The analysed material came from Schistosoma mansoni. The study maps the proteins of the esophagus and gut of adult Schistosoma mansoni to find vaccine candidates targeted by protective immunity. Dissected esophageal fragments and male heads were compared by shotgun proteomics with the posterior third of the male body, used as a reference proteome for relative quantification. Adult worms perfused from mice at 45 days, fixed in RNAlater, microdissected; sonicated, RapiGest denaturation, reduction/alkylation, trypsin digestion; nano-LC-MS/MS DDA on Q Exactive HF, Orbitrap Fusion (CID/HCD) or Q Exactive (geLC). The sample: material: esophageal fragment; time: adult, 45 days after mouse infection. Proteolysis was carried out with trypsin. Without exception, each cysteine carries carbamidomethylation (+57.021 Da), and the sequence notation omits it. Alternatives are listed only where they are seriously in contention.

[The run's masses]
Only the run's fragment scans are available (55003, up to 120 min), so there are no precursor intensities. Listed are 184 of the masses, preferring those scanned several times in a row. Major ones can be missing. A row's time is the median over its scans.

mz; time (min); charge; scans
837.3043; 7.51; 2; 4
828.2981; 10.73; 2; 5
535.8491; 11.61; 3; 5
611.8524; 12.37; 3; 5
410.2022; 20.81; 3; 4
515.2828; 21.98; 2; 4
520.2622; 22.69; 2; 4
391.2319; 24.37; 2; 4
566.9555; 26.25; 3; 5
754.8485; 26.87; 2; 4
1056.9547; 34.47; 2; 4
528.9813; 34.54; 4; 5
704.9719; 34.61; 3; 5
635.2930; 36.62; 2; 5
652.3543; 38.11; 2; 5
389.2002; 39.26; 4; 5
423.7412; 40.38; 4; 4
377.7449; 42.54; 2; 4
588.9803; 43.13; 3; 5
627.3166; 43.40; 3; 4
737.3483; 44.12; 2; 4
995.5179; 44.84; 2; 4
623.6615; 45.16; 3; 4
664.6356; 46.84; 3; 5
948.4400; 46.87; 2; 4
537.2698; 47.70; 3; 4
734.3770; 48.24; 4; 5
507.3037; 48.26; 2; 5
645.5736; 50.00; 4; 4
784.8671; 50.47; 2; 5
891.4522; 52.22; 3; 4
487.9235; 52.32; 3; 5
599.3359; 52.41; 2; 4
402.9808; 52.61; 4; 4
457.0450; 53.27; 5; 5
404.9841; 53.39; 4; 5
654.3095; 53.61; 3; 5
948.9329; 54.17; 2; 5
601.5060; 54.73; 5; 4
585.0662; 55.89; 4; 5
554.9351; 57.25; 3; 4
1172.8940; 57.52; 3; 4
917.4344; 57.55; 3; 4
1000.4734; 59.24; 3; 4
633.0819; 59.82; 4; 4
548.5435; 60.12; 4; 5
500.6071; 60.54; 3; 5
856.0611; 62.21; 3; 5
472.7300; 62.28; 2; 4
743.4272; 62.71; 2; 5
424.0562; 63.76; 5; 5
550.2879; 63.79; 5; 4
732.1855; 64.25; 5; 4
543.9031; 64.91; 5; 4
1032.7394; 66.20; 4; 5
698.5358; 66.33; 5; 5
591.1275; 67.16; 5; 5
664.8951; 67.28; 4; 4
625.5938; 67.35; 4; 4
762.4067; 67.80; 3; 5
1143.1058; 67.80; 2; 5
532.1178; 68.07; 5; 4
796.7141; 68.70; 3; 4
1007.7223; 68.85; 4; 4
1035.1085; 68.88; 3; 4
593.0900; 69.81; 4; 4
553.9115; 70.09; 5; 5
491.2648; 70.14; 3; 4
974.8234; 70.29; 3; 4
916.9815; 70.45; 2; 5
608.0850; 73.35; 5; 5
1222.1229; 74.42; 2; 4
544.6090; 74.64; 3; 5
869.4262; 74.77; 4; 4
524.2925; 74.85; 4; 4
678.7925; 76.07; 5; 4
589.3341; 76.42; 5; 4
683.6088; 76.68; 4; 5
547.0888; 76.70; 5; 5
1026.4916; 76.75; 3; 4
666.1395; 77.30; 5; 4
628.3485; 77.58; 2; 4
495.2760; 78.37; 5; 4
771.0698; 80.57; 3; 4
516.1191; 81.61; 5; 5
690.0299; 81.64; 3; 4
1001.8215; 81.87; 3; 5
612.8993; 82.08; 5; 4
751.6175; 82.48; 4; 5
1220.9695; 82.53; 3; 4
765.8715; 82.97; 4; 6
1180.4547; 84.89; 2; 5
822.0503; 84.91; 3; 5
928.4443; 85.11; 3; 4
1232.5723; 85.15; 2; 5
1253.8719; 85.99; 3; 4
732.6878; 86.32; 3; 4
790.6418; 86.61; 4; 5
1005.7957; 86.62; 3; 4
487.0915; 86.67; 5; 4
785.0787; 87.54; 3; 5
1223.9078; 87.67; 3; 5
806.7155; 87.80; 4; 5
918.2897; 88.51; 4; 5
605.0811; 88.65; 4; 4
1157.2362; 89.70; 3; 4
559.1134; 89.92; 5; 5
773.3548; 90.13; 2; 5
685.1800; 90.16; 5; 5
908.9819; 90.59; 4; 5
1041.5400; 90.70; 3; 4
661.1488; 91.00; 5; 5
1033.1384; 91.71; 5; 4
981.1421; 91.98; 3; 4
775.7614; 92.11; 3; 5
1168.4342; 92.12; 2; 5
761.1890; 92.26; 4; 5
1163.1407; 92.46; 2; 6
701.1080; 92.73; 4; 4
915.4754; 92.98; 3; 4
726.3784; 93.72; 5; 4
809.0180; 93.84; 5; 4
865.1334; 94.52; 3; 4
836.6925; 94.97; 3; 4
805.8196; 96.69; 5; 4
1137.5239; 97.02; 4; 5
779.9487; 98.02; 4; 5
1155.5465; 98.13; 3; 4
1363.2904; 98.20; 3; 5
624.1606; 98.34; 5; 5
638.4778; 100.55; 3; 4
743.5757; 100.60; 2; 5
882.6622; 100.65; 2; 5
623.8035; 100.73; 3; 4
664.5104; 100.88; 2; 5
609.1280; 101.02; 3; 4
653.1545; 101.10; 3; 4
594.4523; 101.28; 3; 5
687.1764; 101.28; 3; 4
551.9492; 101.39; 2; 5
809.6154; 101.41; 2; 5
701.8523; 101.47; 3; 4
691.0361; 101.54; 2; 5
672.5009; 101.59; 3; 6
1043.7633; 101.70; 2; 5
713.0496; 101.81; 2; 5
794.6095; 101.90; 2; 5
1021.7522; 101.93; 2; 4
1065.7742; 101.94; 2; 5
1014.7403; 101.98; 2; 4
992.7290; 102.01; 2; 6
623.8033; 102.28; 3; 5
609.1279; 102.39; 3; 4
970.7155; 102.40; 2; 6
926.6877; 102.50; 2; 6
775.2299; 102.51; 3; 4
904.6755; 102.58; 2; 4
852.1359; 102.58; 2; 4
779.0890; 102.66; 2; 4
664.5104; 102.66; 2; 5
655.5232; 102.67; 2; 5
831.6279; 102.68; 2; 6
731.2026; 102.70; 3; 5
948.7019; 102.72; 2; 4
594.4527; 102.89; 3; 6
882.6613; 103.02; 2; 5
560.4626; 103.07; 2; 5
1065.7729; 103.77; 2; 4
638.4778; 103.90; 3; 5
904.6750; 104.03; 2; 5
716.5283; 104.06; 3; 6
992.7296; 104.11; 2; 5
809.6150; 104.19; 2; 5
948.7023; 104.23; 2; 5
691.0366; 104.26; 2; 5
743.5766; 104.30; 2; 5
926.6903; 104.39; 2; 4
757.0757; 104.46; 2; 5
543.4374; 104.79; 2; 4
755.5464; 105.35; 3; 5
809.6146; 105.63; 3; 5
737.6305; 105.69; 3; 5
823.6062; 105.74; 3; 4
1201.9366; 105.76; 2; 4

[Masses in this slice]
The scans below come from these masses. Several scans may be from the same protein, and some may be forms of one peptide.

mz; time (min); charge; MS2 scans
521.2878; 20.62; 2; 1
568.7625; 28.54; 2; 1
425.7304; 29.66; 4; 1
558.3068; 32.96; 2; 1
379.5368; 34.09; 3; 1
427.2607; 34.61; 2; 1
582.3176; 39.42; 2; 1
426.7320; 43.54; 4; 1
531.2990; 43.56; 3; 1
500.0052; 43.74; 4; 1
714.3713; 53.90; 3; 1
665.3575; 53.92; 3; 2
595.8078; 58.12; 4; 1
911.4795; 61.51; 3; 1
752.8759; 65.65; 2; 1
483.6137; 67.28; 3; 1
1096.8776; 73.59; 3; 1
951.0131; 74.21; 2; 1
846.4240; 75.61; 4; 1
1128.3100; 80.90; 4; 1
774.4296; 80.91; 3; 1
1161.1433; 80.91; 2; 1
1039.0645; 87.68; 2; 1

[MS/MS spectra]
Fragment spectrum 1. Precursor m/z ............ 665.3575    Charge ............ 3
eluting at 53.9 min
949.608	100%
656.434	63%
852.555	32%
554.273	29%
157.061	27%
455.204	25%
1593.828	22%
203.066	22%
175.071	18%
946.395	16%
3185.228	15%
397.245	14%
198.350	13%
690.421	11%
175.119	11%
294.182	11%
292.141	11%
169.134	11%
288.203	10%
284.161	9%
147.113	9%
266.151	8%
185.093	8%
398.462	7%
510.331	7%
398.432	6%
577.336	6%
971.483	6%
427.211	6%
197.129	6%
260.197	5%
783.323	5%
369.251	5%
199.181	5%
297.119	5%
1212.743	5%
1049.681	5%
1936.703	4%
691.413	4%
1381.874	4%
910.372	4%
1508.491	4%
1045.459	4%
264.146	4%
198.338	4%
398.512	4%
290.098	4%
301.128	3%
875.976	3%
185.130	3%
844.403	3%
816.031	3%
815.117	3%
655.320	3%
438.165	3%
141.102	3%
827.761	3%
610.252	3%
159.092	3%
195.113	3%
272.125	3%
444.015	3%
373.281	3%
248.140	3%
Proposed peptide: SDSTTPGHYVPPVPSVLLK (confident)
From: Titin (A0A5K4F423)
Assignments: y9 949.61, y6 656.43, y8 852.56, int. PGHYV 554.27, int. PGHY 455.20, b2 203.07, a2 175.07, b9 946.40, int. PSVL 397.25, int. VPP 294.18, int. PGH 292.14, int. VP-CO 169.13, int. VPS 284.16, y1 147.11, int. VPS-H2O 266.15, int. PS 185.09, int. PSVLL 510.33, int. PPVPSV 577.34, int. VP 197.13, y2 260.20, b8 783.32, y7-H2O^2+ 369.25, b10 1045.46, b3 290.10, int. HY 301.13, int. PP 195.11, y3 373.28

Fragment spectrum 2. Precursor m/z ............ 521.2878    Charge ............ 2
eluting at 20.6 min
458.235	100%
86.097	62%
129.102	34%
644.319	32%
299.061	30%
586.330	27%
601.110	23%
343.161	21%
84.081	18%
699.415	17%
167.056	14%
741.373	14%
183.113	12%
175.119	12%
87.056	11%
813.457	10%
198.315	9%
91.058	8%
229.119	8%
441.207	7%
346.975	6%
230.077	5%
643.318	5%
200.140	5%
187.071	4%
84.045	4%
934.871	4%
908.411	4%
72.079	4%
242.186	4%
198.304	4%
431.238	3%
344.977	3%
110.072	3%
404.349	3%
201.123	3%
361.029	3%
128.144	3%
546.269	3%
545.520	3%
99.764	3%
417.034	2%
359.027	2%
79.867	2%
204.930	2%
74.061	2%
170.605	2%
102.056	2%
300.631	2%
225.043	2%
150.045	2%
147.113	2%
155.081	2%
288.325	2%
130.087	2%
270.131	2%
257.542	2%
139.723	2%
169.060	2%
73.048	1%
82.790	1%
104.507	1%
Proposed peptide: LDNLKPGER (confident)
From: Titin (A0A5K4F423)
Assignments: y4 458.24, immonium L/I 86.10, y5 586.33, b3 343.16, immonium K-NH3 84.08, y6 699.42, y1 175.12, immonium N 87.06, y7 813.46, b2 229.12, y4-NH3 441.21, int. DN 230.08, int. GE 187.07, immonium E-H2O 84.05, int. LK 242.19, a2 201.12, immonium E 102.06, int. PG 155.08, int. GE-H2O 169.06

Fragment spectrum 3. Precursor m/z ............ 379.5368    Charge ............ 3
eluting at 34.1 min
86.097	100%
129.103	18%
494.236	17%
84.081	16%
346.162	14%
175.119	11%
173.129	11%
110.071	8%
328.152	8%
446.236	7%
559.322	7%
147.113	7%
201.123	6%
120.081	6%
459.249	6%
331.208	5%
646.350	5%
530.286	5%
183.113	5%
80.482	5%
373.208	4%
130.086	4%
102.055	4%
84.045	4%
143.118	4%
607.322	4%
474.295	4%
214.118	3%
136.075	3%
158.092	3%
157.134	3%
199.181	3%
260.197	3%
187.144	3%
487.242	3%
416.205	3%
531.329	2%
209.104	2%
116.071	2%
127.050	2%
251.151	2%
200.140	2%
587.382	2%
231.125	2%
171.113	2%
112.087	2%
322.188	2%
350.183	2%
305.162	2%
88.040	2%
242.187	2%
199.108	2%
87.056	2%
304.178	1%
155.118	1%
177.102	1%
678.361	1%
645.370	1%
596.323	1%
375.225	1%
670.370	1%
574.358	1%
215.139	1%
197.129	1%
Proposed peptide: AHHLAIDGFR (confident)
From: Titin (A0A5K4F423)
Assignments: immonium L/I 86.10, y4 494.24, b3 346.16, y1 175.12, immonium H 110.07, b3-H2O 328.15, immonium F 120.08, b4 459.25, b5 530.29, y5 607.32, y1-NH3 158.09, b2 209.10, int. HL 251.15, immonium R-NH3 112.09, y2 322.19, y2-NH3 305.16, immonium D 88.04, y2-H2O 304.18, y6 678.36

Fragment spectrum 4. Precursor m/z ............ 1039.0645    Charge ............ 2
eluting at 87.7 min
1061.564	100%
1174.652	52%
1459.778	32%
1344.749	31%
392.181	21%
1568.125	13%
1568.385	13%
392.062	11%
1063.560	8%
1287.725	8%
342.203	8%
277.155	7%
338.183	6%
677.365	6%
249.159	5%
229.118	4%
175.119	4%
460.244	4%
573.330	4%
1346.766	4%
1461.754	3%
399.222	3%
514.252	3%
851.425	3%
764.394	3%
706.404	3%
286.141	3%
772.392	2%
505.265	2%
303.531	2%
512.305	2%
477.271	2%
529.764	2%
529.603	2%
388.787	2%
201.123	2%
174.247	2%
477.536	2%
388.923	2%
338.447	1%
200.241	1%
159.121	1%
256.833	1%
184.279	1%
Proposed peptide: YLDLLDGILPISSPIEYR (confident)
From: Titin (A0A5K4F423)
Assignments: y9 1061.56, y10 1174.65, y13 1459.78, y12 1344.75, b3 392.18, y11 1287.73, int. LDL 342.20, b2 277.16, y2 338.18, y5 677.37, a2 249.16, int. LD 229.12, y1 175.12, int. LLDG 399.22, y7 851.43, y6 764.39, int. LDG 286.14, b7-H2O 772.39, b4 505.27, a4 477.27, int. IS 201.12

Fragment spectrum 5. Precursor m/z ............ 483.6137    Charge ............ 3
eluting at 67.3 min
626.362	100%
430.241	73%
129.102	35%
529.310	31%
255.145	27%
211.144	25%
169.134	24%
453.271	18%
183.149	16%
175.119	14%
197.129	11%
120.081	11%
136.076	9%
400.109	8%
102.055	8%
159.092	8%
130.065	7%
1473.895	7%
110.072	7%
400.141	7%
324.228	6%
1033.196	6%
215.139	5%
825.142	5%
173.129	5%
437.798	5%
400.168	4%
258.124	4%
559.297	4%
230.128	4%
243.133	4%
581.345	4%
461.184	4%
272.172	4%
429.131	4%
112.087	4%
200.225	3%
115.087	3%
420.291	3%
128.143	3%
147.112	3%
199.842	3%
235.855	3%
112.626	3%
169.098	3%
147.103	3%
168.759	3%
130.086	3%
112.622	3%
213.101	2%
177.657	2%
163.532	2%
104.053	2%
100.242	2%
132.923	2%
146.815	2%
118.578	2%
Proposed peptide: WAPLIEIPVSAPR (confident)
From: Titin (A0A5K4F423)
Assignments: y6 626.36, y4 430.24, y5 529.31, y2-NH3 255.15, int. PL 211.14, int. PV-CO 169.13, int. PLIE 453.27, int. PL-CO 183.15, y1 175.12, int. PV 197.13, immonium E 102.06, immonium W 159.09, int. PLI 324.23, int. IE-CO 215.14, b2 258.12, a2 230.13, int. IE 243.13, b5 581.35, y2 272.17, immonium R-NH3 112.09, int. AP 169.10

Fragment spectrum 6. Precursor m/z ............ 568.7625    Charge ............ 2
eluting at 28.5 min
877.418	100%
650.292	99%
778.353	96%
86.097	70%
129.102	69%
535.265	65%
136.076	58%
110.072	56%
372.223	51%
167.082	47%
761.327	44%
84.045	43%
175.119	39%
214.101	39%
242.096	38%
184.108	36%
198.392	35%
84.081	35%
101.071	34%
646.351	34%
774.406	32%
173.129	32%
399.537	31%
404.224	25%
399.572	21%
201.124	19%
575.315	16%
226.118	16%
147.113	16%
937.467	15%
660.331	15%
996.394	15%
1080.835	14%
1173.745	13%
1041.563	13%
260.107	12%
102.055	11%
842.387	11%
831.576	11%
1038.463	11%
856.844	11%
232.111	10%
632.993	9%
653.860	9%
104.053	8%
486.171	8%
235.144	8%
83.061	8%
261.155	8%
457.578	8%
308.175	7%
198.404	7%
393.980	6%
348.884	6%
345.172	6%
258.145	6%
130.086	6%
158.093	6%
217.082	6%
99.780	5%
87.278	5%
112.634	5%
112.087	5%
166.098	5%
Proposed peptide: QMVQDMTQR (confident)
From: Titin (A0A5K4F423)
Assignments: y7 877.42, y5 650.29, y6 778.35, y4 535.27, y6-NH3 761.33, immonium Q-NH3 84.05, y1 175.12, b2-H2O 242.10, a1 101.07, y3 404.22, b2 260.11, a2 232.11, immonium M 104.05, y1-NH3 158.09, immonium R-NH3 112.09

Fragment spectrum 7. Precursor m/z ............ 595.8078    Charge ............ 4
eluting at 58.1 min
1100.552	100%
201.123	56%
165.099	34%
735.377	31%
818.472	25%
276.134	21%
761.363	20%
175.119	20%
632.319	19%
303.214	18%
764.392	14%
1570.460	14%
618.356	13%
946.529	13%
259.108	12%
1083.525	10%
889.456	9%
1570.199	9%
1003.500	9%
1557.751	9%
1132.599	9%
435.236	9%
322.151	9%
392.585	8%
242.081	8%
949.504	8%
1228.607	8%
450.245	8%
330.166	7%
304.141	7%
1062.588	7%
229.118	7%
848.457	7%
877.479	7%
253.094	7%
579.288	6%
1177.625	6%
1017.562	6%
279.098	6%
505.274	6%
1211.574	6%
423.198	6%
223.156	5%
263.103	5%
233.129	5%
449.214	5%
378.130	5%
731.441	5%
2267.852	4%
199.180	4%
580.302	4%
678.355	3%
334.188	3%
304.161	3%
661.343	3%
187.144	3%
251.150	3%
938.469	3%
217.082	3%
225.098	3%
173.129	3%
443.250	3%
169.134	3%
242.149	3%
Proposed peptide: FQPSHIITDIQPNKEYFFR (confident)
From: Titin (A0A5K4F423)
Assignments: y8 1100.55, b2 276.13, y5 761.36, y1 175.12, y4 632.32, b2-NH3 259.11, y8-NH3 1083.53, y6 889.46, y7 1003.50, int. PSHI 435.24, int. PSH 322.15, y9 1228.61, int. ITD 330.17, int. PSH-H2O 304.14, y9-NH3 1211.57, int. IITD 443.25
Looks chimeric with: FQPVHDLTIGVEFGAR, charge 3, m/z 595.98; its peaks: y4 450.25, y5 579.29, y6 678.36, y7 735.38, y8 848.46, b8 938.47, y9 949.50, y10 1062.59, y11 1177.63

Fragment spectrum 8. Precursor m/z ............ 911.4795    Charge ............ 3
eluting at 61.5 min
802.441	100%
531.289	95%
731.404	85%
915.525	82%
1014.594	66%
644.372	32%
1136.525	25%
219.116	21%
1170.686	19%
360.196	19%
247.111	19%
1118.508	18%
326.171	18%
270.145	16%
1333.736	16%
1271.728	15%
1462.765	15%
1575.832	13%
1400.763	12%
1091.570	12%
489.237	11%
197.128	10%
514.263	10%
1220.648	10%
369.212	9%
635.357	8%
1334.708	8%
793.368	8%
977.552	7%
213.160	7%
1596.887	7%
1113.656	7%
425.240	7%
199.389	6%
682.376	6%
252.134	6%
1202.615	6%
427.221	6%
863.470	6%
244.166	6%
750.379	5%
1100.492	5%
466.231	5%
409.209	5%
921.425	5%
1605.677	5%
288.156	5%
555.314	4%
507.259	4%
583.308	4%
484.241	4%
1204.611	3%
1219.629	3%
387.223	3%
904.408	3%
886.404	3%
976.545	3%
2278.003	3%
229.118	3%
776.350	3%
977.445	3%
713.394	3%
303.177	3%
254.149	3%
Proposed peptide: VSTVYNEGASQPVETGVVLASLPTTGR (confident)
From: Titin (A0A5K4F423)
Assignments: y8 802.44, y5 531.29, y7 731.40, y9 915.53, y10 1014.59, y6 644.37, b11 1136.53, y12 1170.69, b11-H2O 1118.51, int. PVE 326.17, b3-H2O 270.15, y13 1271.73, y14 1400.76, int. PV 197.13, y5-NH3 514.26, b4-H2O 369.21, b7 793.37, int. VL 213.16, y16 1596.89, y11 1113.66, int. PVET 427.22, b9 921.43, b3 288.16, int. PVETGV 583.31, int. PVETG 484.24, b4 387.22, b9-NH3 904.41, int. VE 229.12, b7-NH3 776.35, y7-H2O 713.39
Looks chimeric with: M[+15.9949]VLELQDLLDKTQMK, charge 2, m/z 910.98; its peaks: b2 247.11, b3 360.20, b4 489.24, y4 507.26, y5 635.36, y6 750.38, y7 863.47, y8 976.55, y9 1091.57, y10 1219.63

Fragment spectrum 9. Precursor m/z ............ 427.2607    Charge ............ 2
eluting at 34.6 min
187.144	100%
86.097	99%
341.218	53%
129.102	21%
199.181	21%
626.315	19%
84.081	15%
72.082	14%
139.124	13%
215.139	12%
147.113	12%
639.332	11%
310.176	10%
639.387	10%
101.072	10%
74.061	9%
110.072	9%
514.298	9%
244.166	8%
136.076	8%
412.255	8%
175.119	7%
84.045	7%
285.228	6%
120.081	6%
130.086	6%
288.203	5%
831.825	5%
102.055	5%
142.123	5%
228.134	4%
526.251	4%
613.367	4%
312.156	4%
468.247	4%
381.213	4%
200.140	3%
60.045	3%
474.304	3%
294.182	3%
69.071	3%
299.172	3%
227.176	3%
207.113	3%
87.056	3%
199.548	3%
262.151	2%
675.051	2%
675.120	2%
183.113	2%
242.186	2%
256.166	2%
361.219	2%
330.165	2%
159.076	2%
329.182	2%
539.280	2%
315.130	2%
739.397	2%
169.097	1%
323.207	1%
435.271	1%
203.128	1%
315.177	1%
Proposed peptide: TINLAPPK (confident)
From: Titin (A0A5K4F423)
Assignments: a2 187.14, immonium L/I 86.10, y3 341.22, y1-H2O 129.10, immonium K-NH3 84.08, b2 215.14, y1 147.11, y6 639.39, a1 74.06, y2 244.17, y4 412.26, y1-NH3 130.09, int. IN 228.13, b3-NH3 312.16, int. IN-CO 200.14, int. NLA 299.17, immonium N 87.06, b3 329.18, int. AP 169.10, y3-H2O 323.21
Looks chimeric with: IISASSFK, charge 2, m/z 426.74; its peaks: b2 227.18, y2 294.18, y3 381.21, y4 468.25, y5 539.28, y6 626.32, y7 739.40

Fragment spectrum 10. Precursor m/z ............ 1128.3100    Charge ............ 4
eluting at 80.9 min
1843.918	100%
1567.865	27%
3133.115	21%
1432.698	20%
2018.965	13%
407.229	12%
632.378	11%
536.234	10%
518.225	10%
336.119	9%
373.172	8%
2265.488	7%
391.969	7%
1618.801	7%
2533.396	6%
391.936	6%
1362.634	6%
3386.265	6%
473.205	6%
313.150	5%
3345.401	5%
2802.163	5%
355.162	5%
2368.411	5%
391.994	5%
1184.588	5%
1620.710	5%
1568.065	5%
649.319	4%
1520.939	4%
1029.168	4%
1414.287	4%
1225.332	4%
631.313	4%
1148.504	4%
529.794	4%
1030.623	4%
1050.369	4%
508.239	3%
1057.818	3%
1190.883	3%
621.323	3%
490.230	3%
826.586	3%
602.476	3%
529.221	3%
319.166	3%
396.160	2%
Proposed peptide: SIGDYIPGMTERPYSETIEEVLSVPQSVFTSSSYQPKPYK (tentative)
From: Titin (A0A5K4F423), if the peptide is right
Assignments: y16 1843.92, y12 1432.70, y3 407.23, y5 632.38, b5 536.23, b5-H2O 518.23, int. GDY 336.12, b4 373.17, y14 1618.80, int. PQS 313.15, b4-H2O 355.16, y10 1184.59, b6 649.32, b6-H2O 631.31, a5 508.24, a6 621.32

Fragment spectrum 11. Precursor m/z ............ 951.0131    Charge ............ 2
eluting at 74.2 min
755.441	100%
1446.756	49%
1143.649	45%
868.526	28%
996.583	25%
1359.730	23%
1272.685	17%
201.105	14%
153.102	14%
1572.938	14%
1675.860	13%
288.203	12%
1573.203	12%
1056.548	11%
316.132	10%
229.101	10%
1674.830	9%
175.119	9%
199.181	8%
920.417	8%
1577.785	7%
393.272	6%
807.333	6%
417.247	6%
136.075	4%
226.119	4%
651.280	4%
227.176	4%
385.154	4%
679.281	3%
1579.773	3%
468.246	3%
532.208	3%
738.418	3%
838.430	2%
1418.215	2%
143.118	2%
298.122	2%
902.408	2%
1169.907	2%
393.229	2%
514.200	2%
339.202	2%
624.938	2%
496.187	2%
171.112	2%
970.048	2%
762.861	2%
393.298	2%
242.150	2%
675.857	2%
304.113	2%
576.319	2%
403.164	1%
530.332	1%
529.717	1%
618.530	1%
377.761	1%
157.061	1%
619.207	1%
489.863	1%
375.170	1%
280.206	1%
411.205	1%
Proposed peptide: LLPMSSEFQLPQIELR (confident)
From: Titin (A0A5K4F423)
Assignments: y6 755.44, y12 1446.76, y9 1143.65, y7 868.53, y8 996.58, y11 1359.73, y10 1272.69, int. PM-CO 201.11, y2 288.20, int. PMS 316.13, int. PM 229.10, y14 1674.83, y1 175.12, a2 199.18, y13 1577.79, y3 417.25, int. PQ 226.12, b2 227.18, int. PQIE 468.25, int. PMSSE 532.21, y6-NH3 738.42, int. PMS-H2O 298.12, int. QLP 339.20, int. QL 242.15, int. SSE 304.11, int. PMSS 403.16, y4 530.33

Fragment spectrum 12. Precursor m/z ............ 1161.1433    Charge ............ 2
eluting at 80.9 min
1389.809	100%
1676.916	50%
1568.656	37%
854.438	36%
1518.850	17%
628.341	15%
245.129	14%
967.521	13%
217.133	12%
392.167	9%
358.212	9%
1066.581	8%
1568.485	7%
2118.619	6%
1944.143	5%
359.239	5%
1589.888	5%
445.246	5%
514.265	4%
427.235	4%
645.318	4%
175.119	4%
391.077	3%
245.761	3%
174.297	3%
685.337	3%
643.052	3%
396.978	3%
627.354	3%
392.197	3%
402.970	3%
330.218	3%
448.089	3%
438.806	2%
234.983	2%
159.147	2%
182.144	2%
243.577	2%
Proposed peptide: SSLPFISAEPLIVLPEGPDAIR (fairly confident)
From: Titin (A0A5K4F423)
Assignments: y13 1389.81, y16 1676.92, y8 854.44, y14 1518.85, y6 628.34, int. PF 245.13, y9 967.52, int. PF-CO 217.13, int. LPF 358.21, y10 1066.58, y3 359.24, y15 1589.89, int. SLPF 445.25, b5-H2O 514.27, y1 175.12, b6-H2O 627.35

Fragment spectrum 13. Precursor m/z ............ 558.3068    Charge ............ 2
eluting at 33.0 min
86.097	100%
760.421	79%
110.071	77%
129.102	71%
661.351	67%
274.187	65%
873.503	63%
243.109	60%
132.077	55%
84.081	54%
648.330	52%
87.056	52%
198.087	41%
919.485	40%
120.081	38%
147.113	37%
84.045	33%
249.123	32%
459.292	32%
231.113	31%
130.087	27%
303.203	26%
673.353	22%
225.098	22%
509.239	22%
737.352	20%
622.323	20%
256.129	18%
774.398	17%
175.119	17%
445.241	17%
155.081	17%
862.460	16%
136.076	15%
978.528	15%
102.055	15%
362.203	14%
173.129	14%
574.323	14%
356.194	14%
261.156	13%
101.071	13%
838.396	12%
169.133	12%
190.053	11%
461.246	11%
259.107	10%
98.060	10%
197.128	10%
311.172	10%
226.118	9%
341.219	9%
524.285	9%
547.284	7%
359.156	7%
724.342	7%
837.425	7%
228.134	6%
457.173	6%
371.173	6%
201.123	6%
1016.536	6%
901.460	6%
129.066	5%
Proposed peptide: VPGTLTSADVR (confident)
From: Titin (A0A5K4F423)
Assignments: immonium L/I 86.10, y2 274.19, y6 648.33, y9 919.49, int. PGT 256.13, y1 175.12, y8 862.46, a2 169.13, b2 197.13, y5 547.28, y10 1016.54

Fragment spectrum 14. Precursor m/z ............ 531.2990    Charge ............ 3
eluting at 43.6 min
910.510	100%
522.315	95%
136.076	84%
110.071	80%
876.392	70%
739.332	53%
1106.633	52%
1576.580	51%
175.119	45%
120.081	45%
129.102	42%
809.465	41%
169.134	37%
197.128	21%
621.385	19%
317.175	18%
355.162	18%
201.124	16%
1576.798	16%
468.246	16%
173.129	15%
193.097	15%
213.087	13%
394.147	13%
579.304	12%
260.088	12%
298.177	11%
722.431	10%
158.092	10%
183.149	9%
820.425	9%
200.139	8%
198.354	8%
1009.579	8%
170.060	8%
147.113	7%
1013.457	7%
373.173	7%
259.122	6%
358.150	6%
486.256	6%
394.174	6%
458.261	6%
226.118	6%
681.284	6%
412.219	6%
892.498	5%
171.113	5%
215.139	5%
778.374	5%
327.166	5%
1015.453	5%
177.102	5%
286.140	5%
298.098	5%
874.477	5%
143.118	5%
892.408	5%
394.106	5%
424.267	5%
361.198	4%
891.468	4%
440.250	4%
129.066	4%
Proposed peptide: IGDSIPVTSTVPLHR (confident)
From: Titin (A0A5K4F423)
Assignments: y8 910.51, y4 522.32, immonium H 110.07, y10 1106.63, y1 175.12, y7 809.47, int. PV-CO 169.13, int. PV 197.13, y5 621.39, b4-H2O 355.16, b5-H2O 468.25, int. GDS 260.09, int. SIP 298.18, y6 722.43, y1-NH3 158.09, y9 1009.58, b4 373.17, b5 486.26, a5 458.26, y8-H2O 892.50, b2 171.11, b3 286.14, a2 143.12
Looks chimeric with: ISDKVNYANPDQAGYHHCAFWR, charge 5, m/z 530.65; its peaks: b2 201.12, y2 361.20, y4 579.30, y5 739.33, b7 820.43, y6 876.39, y7 1013.46

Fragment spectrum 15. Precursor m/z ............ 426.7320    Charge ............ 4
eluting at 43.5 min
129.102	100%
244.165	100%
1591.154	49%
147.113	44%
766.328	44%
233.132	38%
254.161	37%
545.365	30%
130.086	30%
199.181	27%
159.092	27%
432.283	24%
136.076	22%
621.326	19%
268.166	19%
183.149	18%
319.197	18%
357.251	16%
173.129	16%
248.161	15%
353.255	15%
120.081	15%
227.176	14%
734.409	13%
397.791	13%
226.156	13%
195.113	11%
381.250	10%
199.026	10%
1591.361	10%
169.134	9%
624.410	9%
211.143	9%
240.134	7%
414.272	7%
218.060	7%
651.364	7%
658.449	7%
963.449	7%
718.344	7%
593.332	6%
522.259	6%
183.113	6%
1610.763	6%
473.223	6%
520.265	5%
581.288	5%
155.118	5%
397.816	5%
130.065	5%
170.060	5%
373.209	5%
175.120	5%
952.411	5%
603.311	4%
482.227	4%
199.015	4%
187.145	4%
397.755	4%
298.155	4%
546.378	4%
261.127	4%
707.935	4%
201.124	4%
Proposed peptide: RPHEMDWKPIGIPK (confident)
From: Titin (A0A5K4F423)
Assignments: y1-H2O 129.10, y2 244.17, y1 147.11, b6 766.33, b2 254.16, y1-NH3 130.09, immonium W 159.09, int. PIG 268.17, y3 357.25, y2-H2O 226.16, int. PIGI 381.25, y6 624.41, y4 414.27, b4 520.27, b3-H2O 373.21, b7 952.41

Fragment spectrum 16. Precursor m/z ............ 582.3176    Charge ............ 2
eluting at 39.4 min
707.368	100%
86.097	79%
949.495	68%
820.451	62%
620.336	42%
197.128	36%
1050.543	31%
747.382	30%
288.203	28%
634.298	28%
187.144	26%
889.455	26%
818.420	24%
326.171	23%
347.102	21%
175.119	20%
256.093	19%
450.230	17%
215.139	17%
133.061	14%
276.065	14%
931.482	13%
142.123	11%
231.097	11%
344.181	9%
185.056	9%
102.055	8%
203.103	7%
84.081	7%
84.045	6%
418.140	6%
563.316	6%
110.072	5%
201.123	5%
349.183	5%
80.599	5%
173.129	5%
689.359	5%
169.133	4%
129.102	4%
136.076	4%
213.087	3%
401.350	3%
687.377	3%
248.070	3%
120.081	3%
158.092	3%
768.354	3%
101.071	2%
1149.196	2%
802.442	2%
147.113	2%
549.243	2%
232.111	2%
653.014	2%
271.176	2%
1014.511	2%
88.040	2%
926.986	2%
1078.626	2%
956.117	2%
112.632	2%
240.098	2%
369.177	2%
Proposed peptide: ITELSGLTSSR (confident)
From: Titin (A0A5K4F423)
Assignments: y7 707.37, immonium L/I 86.10, y9 949.50, y8 820.45, y6 620.34, b2-H2O 197.13, y10 1050.54, a2 187.14, b3-H2O 326.17, y1 175.12, y4 450.23, b2 215.14, y9-H2O 931.48, int. TE 231.10, b3 344.18, immonium E 102.06, int. TE-CO 203.10, immonium E-H2O 84.05, y5 563.32, int. LS 201.12, y3 349.18, int. LS-CO 173.13, y7-H2O 689.36, int. TE-H2O 213.09, y1-NH3 158.09, y8-H2O 802.44
Looks chimeric with: DCAAIACDLR, charge 2, m/z 582.76; its peaks: b2 276.07, y2 288.20, b3 347.10, b4 418.14, y5 634.30, y6 747.38, y7 818.42, y8 889.46

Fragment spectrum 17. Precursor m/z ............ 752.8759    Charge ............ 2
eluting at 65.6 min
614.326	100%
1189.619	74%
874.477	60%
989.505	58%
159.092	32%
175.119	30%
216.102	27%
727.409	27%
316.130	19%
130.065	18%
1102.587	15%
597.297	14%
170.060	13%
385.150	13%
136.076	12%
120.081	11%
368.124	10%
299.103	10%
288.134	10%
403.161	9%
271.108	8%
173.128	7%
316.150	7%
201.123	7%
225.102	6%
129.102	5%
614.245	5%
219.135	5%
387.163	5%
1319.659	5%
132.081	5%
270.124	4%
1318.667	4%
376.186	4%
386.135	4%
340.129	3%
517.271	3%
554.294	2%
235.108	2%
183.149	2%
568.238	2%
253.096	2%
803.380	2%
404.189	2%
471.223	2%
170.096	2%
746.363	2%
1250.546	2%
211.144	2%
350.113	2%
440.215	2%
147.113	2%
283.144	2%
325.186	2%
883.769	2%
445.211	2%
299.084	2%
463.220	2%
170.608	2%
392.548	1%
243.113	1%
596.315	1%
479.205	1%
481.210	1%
Proposed peptide: WESIDFIPINDR (confident)
From: Titin (A0A5K4F423)
Assignments: y5 614.33, y10 1189.62, y7 874.48, y8 989.51, immonium W 159.09, y1 175.12, y6 727.41, b2 316.13, y9 1102.59, y5-NH3 597.30, b3-H2O 385.15, immonium F 120.08, a2 288.13, b3 403.16, int. SI-CO 173.13, int. SID 316.15, int. SI 201.12, y3-NH3 387.16, y11 M+1 1319.66, y11 1318.67, int. IDF 376.19, y4 517.27, int. IP-CO 183.15, y3 404.19, int. IP 211.14, int. PIND 440.22, int. PIN 325.19, int. SIDF 463.22, y5-H2O 596.32

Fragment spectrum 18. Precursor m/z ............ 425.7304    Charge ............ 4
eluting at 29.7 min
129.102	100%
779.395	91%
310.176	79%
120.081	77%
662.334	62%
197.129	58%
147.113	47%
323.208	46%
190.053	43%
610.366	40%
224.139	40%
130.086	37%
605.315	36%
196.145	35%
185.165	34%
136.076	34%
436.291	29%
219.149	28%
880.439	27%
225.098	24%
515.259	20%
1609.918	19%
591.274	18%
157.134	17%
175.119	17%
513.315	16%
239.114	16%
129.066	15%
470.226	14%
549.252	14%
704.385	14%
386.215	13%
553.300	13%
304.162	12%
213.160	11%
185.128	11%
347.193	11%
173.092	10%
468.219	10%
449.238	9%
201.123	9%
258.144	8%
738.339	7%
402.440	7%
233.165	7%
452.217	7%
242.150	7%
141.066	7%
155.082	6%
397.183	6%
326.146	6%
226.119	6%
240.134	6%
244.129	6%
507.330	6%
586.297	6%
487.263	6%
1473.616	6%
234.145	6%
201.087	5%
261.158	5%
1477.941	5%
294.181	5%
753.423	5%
Proposed peptide: QLVLAASHTPEKDYK (fairly confident)
From: Titin (A0A5K4F423)
Assignments: y1-H2O 129.10, y6 779.40, y2 310.18, y1 147.11, b3-H2O 323.21, b2-H2O 224.14, y1-NH3 130.09, immonium Y 136.08, b4-H2O 436.29, y7 880.44, int. PEKD 470.23, y4 553.30, b2 242.15, int. ASHT 397.18, int. SHT 326.15, b5-H2O 507.33

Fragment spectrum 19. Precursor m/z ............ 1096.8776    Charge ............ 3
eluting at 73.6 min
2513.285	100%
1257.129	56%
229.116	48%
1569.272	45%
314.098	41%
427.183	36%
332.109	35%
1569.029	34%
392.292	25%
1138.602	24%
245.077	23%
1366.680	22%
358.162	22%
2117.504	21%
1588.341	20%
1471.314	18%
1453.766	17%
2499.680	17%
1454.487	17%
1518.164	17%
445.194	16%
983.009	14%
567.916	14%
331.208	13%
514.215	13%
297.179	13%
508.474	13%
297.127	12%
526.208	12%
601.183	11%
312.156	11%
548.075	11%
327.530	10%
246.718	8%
Proposed peptide: LDESLSMPSAYVIEATEASRPNAPWIEVGR (tentative)
From: Titin (A0A5K4F423), if the peptide is right
Assignments: y23 2513.29, b2 229.12, int. DES-H2O 314.10, b4-H2O 427.18, int. DES 332.11, y10 1138.60, b3 358.16, b4 445.19, y3 331.21

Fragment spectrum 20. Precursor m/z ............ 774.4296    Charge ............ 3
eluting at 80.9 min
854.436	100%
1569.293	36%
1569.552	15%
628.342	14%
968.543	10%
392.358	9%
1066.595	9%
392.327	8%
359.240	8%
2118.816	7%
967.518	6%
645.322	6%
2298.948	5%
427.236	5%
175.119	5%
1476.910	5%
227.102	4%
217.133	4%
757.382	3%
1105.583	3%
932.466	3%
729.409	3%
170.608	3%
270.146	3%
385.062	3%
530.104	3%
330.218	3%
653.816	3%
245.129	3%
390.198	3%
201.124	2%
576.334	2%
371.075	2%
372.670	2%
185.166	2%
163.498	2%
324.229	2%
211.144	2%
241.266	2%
Same neutral mass as scan 12, at another charge and at about the same time. Recurring here: scan 12's y1, y3, y6, y8, y9 and y10.
Proposed peptide: SSLPFISAEPLIVLPEGPDAIR (fairly confident)
From: Titin (A0A5K4F423)
Assignments: y8 854.44, y6 628.34, y10 1066.60, y3 359.24, y9 967.52, int. PFISAE 645.32, y1 175.12, int. EP 227.10, int. PF-CO 217.13, y7 757.38, b9 932.47, b3-H2O 270.15, int. PF 245.13, int. SL 201.12, int. PLI 324.23, int. LP 211.14

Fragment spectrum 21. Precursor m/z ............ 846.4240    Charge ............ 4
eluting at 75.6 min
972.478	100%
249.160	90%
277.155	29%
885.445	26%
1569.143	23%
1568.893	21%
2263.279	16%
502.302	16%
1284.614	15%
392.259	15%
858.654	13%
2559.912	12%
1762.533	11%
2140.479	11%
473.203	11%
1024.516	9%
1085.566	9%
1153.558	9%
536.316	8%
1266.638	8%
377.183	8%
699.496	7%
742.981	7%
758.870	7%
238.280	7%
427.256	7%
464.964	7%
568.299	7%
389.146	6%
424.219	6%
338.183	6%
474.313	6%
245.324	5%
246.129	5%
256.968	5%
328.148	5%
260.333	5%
Proposed peptide: YITPEDLILHWKPPYDTTNISGYEVVYR (fairly confident)
From: Titin (A0A5K4F423)
Assignments: y8 972.48, a2 249.16, b2 277.16, y7 885.45, int. PPYD 473.20, y9 1085.57, y4 536.32, y13^2+ 758.87, int. PEDLI 568.30, y2 338.18, int. TPE 328.15

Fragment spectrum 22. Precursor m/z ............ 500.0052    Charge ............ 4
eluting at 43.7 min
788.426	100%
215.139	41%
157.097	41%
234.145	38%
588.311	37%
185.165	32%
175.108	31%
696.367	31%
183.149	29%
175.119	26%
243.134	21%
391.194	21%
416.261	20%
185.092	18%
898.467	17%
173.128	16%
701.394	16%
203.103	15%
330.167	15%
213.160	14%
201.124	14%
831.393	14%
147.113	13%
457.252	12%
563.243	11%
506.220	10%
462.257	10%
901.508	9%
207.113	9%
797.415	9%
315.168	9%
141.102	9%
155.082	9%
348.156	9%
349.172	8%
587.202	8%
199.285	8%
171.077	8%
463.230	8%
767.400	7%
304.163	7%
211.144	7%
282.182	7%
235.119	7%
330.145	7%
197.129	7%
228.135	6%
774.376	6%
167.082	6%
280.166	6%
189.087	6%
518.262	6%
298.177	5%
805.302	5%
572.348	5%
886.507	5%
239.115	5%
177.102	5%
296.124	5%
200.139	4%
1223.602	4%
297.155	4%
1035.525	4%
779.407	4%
Proposed peptide: IESPLSFSTHTTPHLDSK (confident)
From: Titin (A0A5K4F423)
Assignments: a2 215.14, y2 234.15, y6 696.37, b2 243.13, y8 898.47, b3 330.17, y1 147.11, y4 462.26, y7 797.42, y3 349.17, int. PHLD 463.23, int. SPL-H2O 280.17, y9^2+ 518.26, int. SPL 298.18, y11 1223.60, y9 1035.53, y7-H2O 779.41
Looks chimeric with: VLSIGDGIAR, charge 2, m/z 500.79; its peaks: y1 175.12, b2 213.16, y4 416.26, y6 588.31, y7 701.39, y8 788.43, y9 901.51

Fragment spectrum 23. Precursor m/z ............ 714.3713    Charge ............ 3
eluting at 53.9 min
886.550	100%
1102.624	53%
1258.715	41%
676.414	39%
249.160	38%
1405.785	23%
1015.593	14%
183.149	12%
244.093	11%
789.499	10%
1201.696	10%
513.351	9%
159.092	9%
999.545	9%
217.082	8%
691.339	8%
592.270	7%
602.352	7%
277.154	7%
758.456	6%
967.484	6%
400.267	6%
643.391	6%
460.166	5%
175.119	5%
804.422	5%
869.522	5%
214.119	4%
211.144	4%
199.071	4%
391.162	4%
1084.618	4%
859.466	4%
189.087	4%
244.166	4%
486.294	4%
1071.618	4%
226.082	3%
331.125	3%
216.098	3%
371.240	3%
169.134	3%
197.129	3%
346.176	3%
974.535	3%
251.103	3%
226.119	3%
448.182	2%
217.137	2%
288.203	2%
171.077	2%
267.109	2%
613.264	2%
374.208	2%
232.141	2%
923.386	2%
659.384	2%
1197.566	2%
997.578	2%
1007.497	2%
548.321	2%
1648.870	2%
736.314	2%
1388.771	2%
Proposed peptide: LYSENEFGVSEPIYLRPK (confident)
From: Titin (A0A5K4F423)
Assignments: y7 886.55, y9 1102.62, y11 1258.72, y5 676.41, a2 249.16, y12 1405.79, y8 1015.59, int. PI-CO 183.15, int. EN 244.09, y6 789.50, y10 1201.70, y4 513.35, int. SE 217.08, b2 277.15, y3 400.27, int. PIYLR 643.39, int. SENE 460.17, y7-NH3 869.52, int. PI 211.14, int. SE-H2O 199.07, int. NEF 391.16, y9-H2O 1084.62, int. SE-CO 189.09, y2 244.17, int. EN-H2O 226.08, int. SEN 331.13, int. EN-CO 216.10, b3-H2O 346.18, int. YS 251.10, int. NEFG 448.18, int. PIY 374.21, b8-NH3 923.39, y5-NH3 659.38, y8-H2O 997.58, y14 1648.87, b6 736.31

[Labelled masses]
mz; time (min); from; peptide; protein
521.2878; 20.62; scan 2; LDNLKPGER; Titin (A0A5K4F423)
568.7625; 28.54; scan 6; QMVQDMTQR; Titin (A0A5K4F423)
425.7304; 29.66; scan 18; QLVLAASHTPEKDYK; Titin (A0A5K4F423)
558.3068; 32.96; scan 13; VPGTLTSADVR; Titin (A0A5K4F423)
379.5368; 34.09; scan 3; AHHLAIDGFR; Titin (A0A5K4F423)
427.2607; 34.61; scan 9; TINLAPPK; Titin (A0A5K4F423)
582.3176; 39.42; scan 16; ITELSGLTSSR; Titin (A0A5K4F423)
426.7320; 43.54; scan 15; RPHEMDWKPIGIPK; Titin (A0A5K4F423)
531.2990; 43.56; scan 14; IGDSIPVTSTVPLHR; Titin (A0A5K4F423)
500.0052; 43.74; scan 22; IESPLSFSTHTTPHLDSK; Titin (A0A5K4F423)
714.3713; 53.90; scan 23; LYSENEFGVSEPIYLRPK; Titin (A0A5K4F423)
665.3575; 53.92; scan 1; SDSTTPGHYVPPVPSVLLK; Titin (A0A5K4F423)
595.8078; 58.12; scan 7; FQPSHIITDIQPNKEYFFR; Titin (A0A5K4F423)
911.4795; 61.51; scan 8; VSTVYNEGASQPVETGVVLASLPTTGR; Titin (A0A5K4F423)
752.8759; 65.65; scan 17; WESIDFIPINDR; Titin (A0A5K4F423)
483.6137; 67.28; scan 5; WAPLIEIPVSAPR; Titin (A0A5K4F423)
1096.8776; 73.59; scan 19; LDESLSMPSAYVIEATEASRPNAPWIEVGR (uncertain); Titin (A0A5K4F423), if the peptide is right
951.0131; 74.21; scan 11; LLPMSSEFQLPQIELR; Titin (A0A5K4F423)
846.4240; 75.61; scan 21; YITPEDLILHWKPPYDTTNISGYEVVYR; Titin (A0A5K4F423)
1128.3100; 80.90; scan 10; SIGDYIPGMTERPYSETIEEVLSVPQSVFTSSSYQPKPYK (uncertain); Titin (A0A5K4F423), if the peptide is right
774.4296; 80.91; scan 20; SSLPFISAEPLIVLPEGPDAIR; Titin (A0A5K4F423)
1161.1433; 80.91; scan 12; SSLPFISAEPLIVLPEGPDAIR; Titin (A0A5K4F423)
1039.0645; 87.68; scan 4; YLDLLDGILPISSPIEYR; Titin (A0A5K4F423)

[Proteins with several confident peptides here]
- Scans 1, 2, 3, 4, 5, 6, 7, 8, 9, 11, 12, 13, 14, 15, 16, 17, 18, 20, 21, 22 and 23: 20 peptides of Titin (A0A5K4F423). These scans cover residues 4249-4258, 4383-4393, 4506-4524, 4546-4553, 4608-4619, 4641-4686, 4723-4750, 4841-4849, 5086-5100, 5361-5378, 5432-5459, 5668-5689, 5716-5756, 5819-5836, 6007-6017 and 6091-6106 of its 8564 residues. Scans 10 and 19 may belong here too.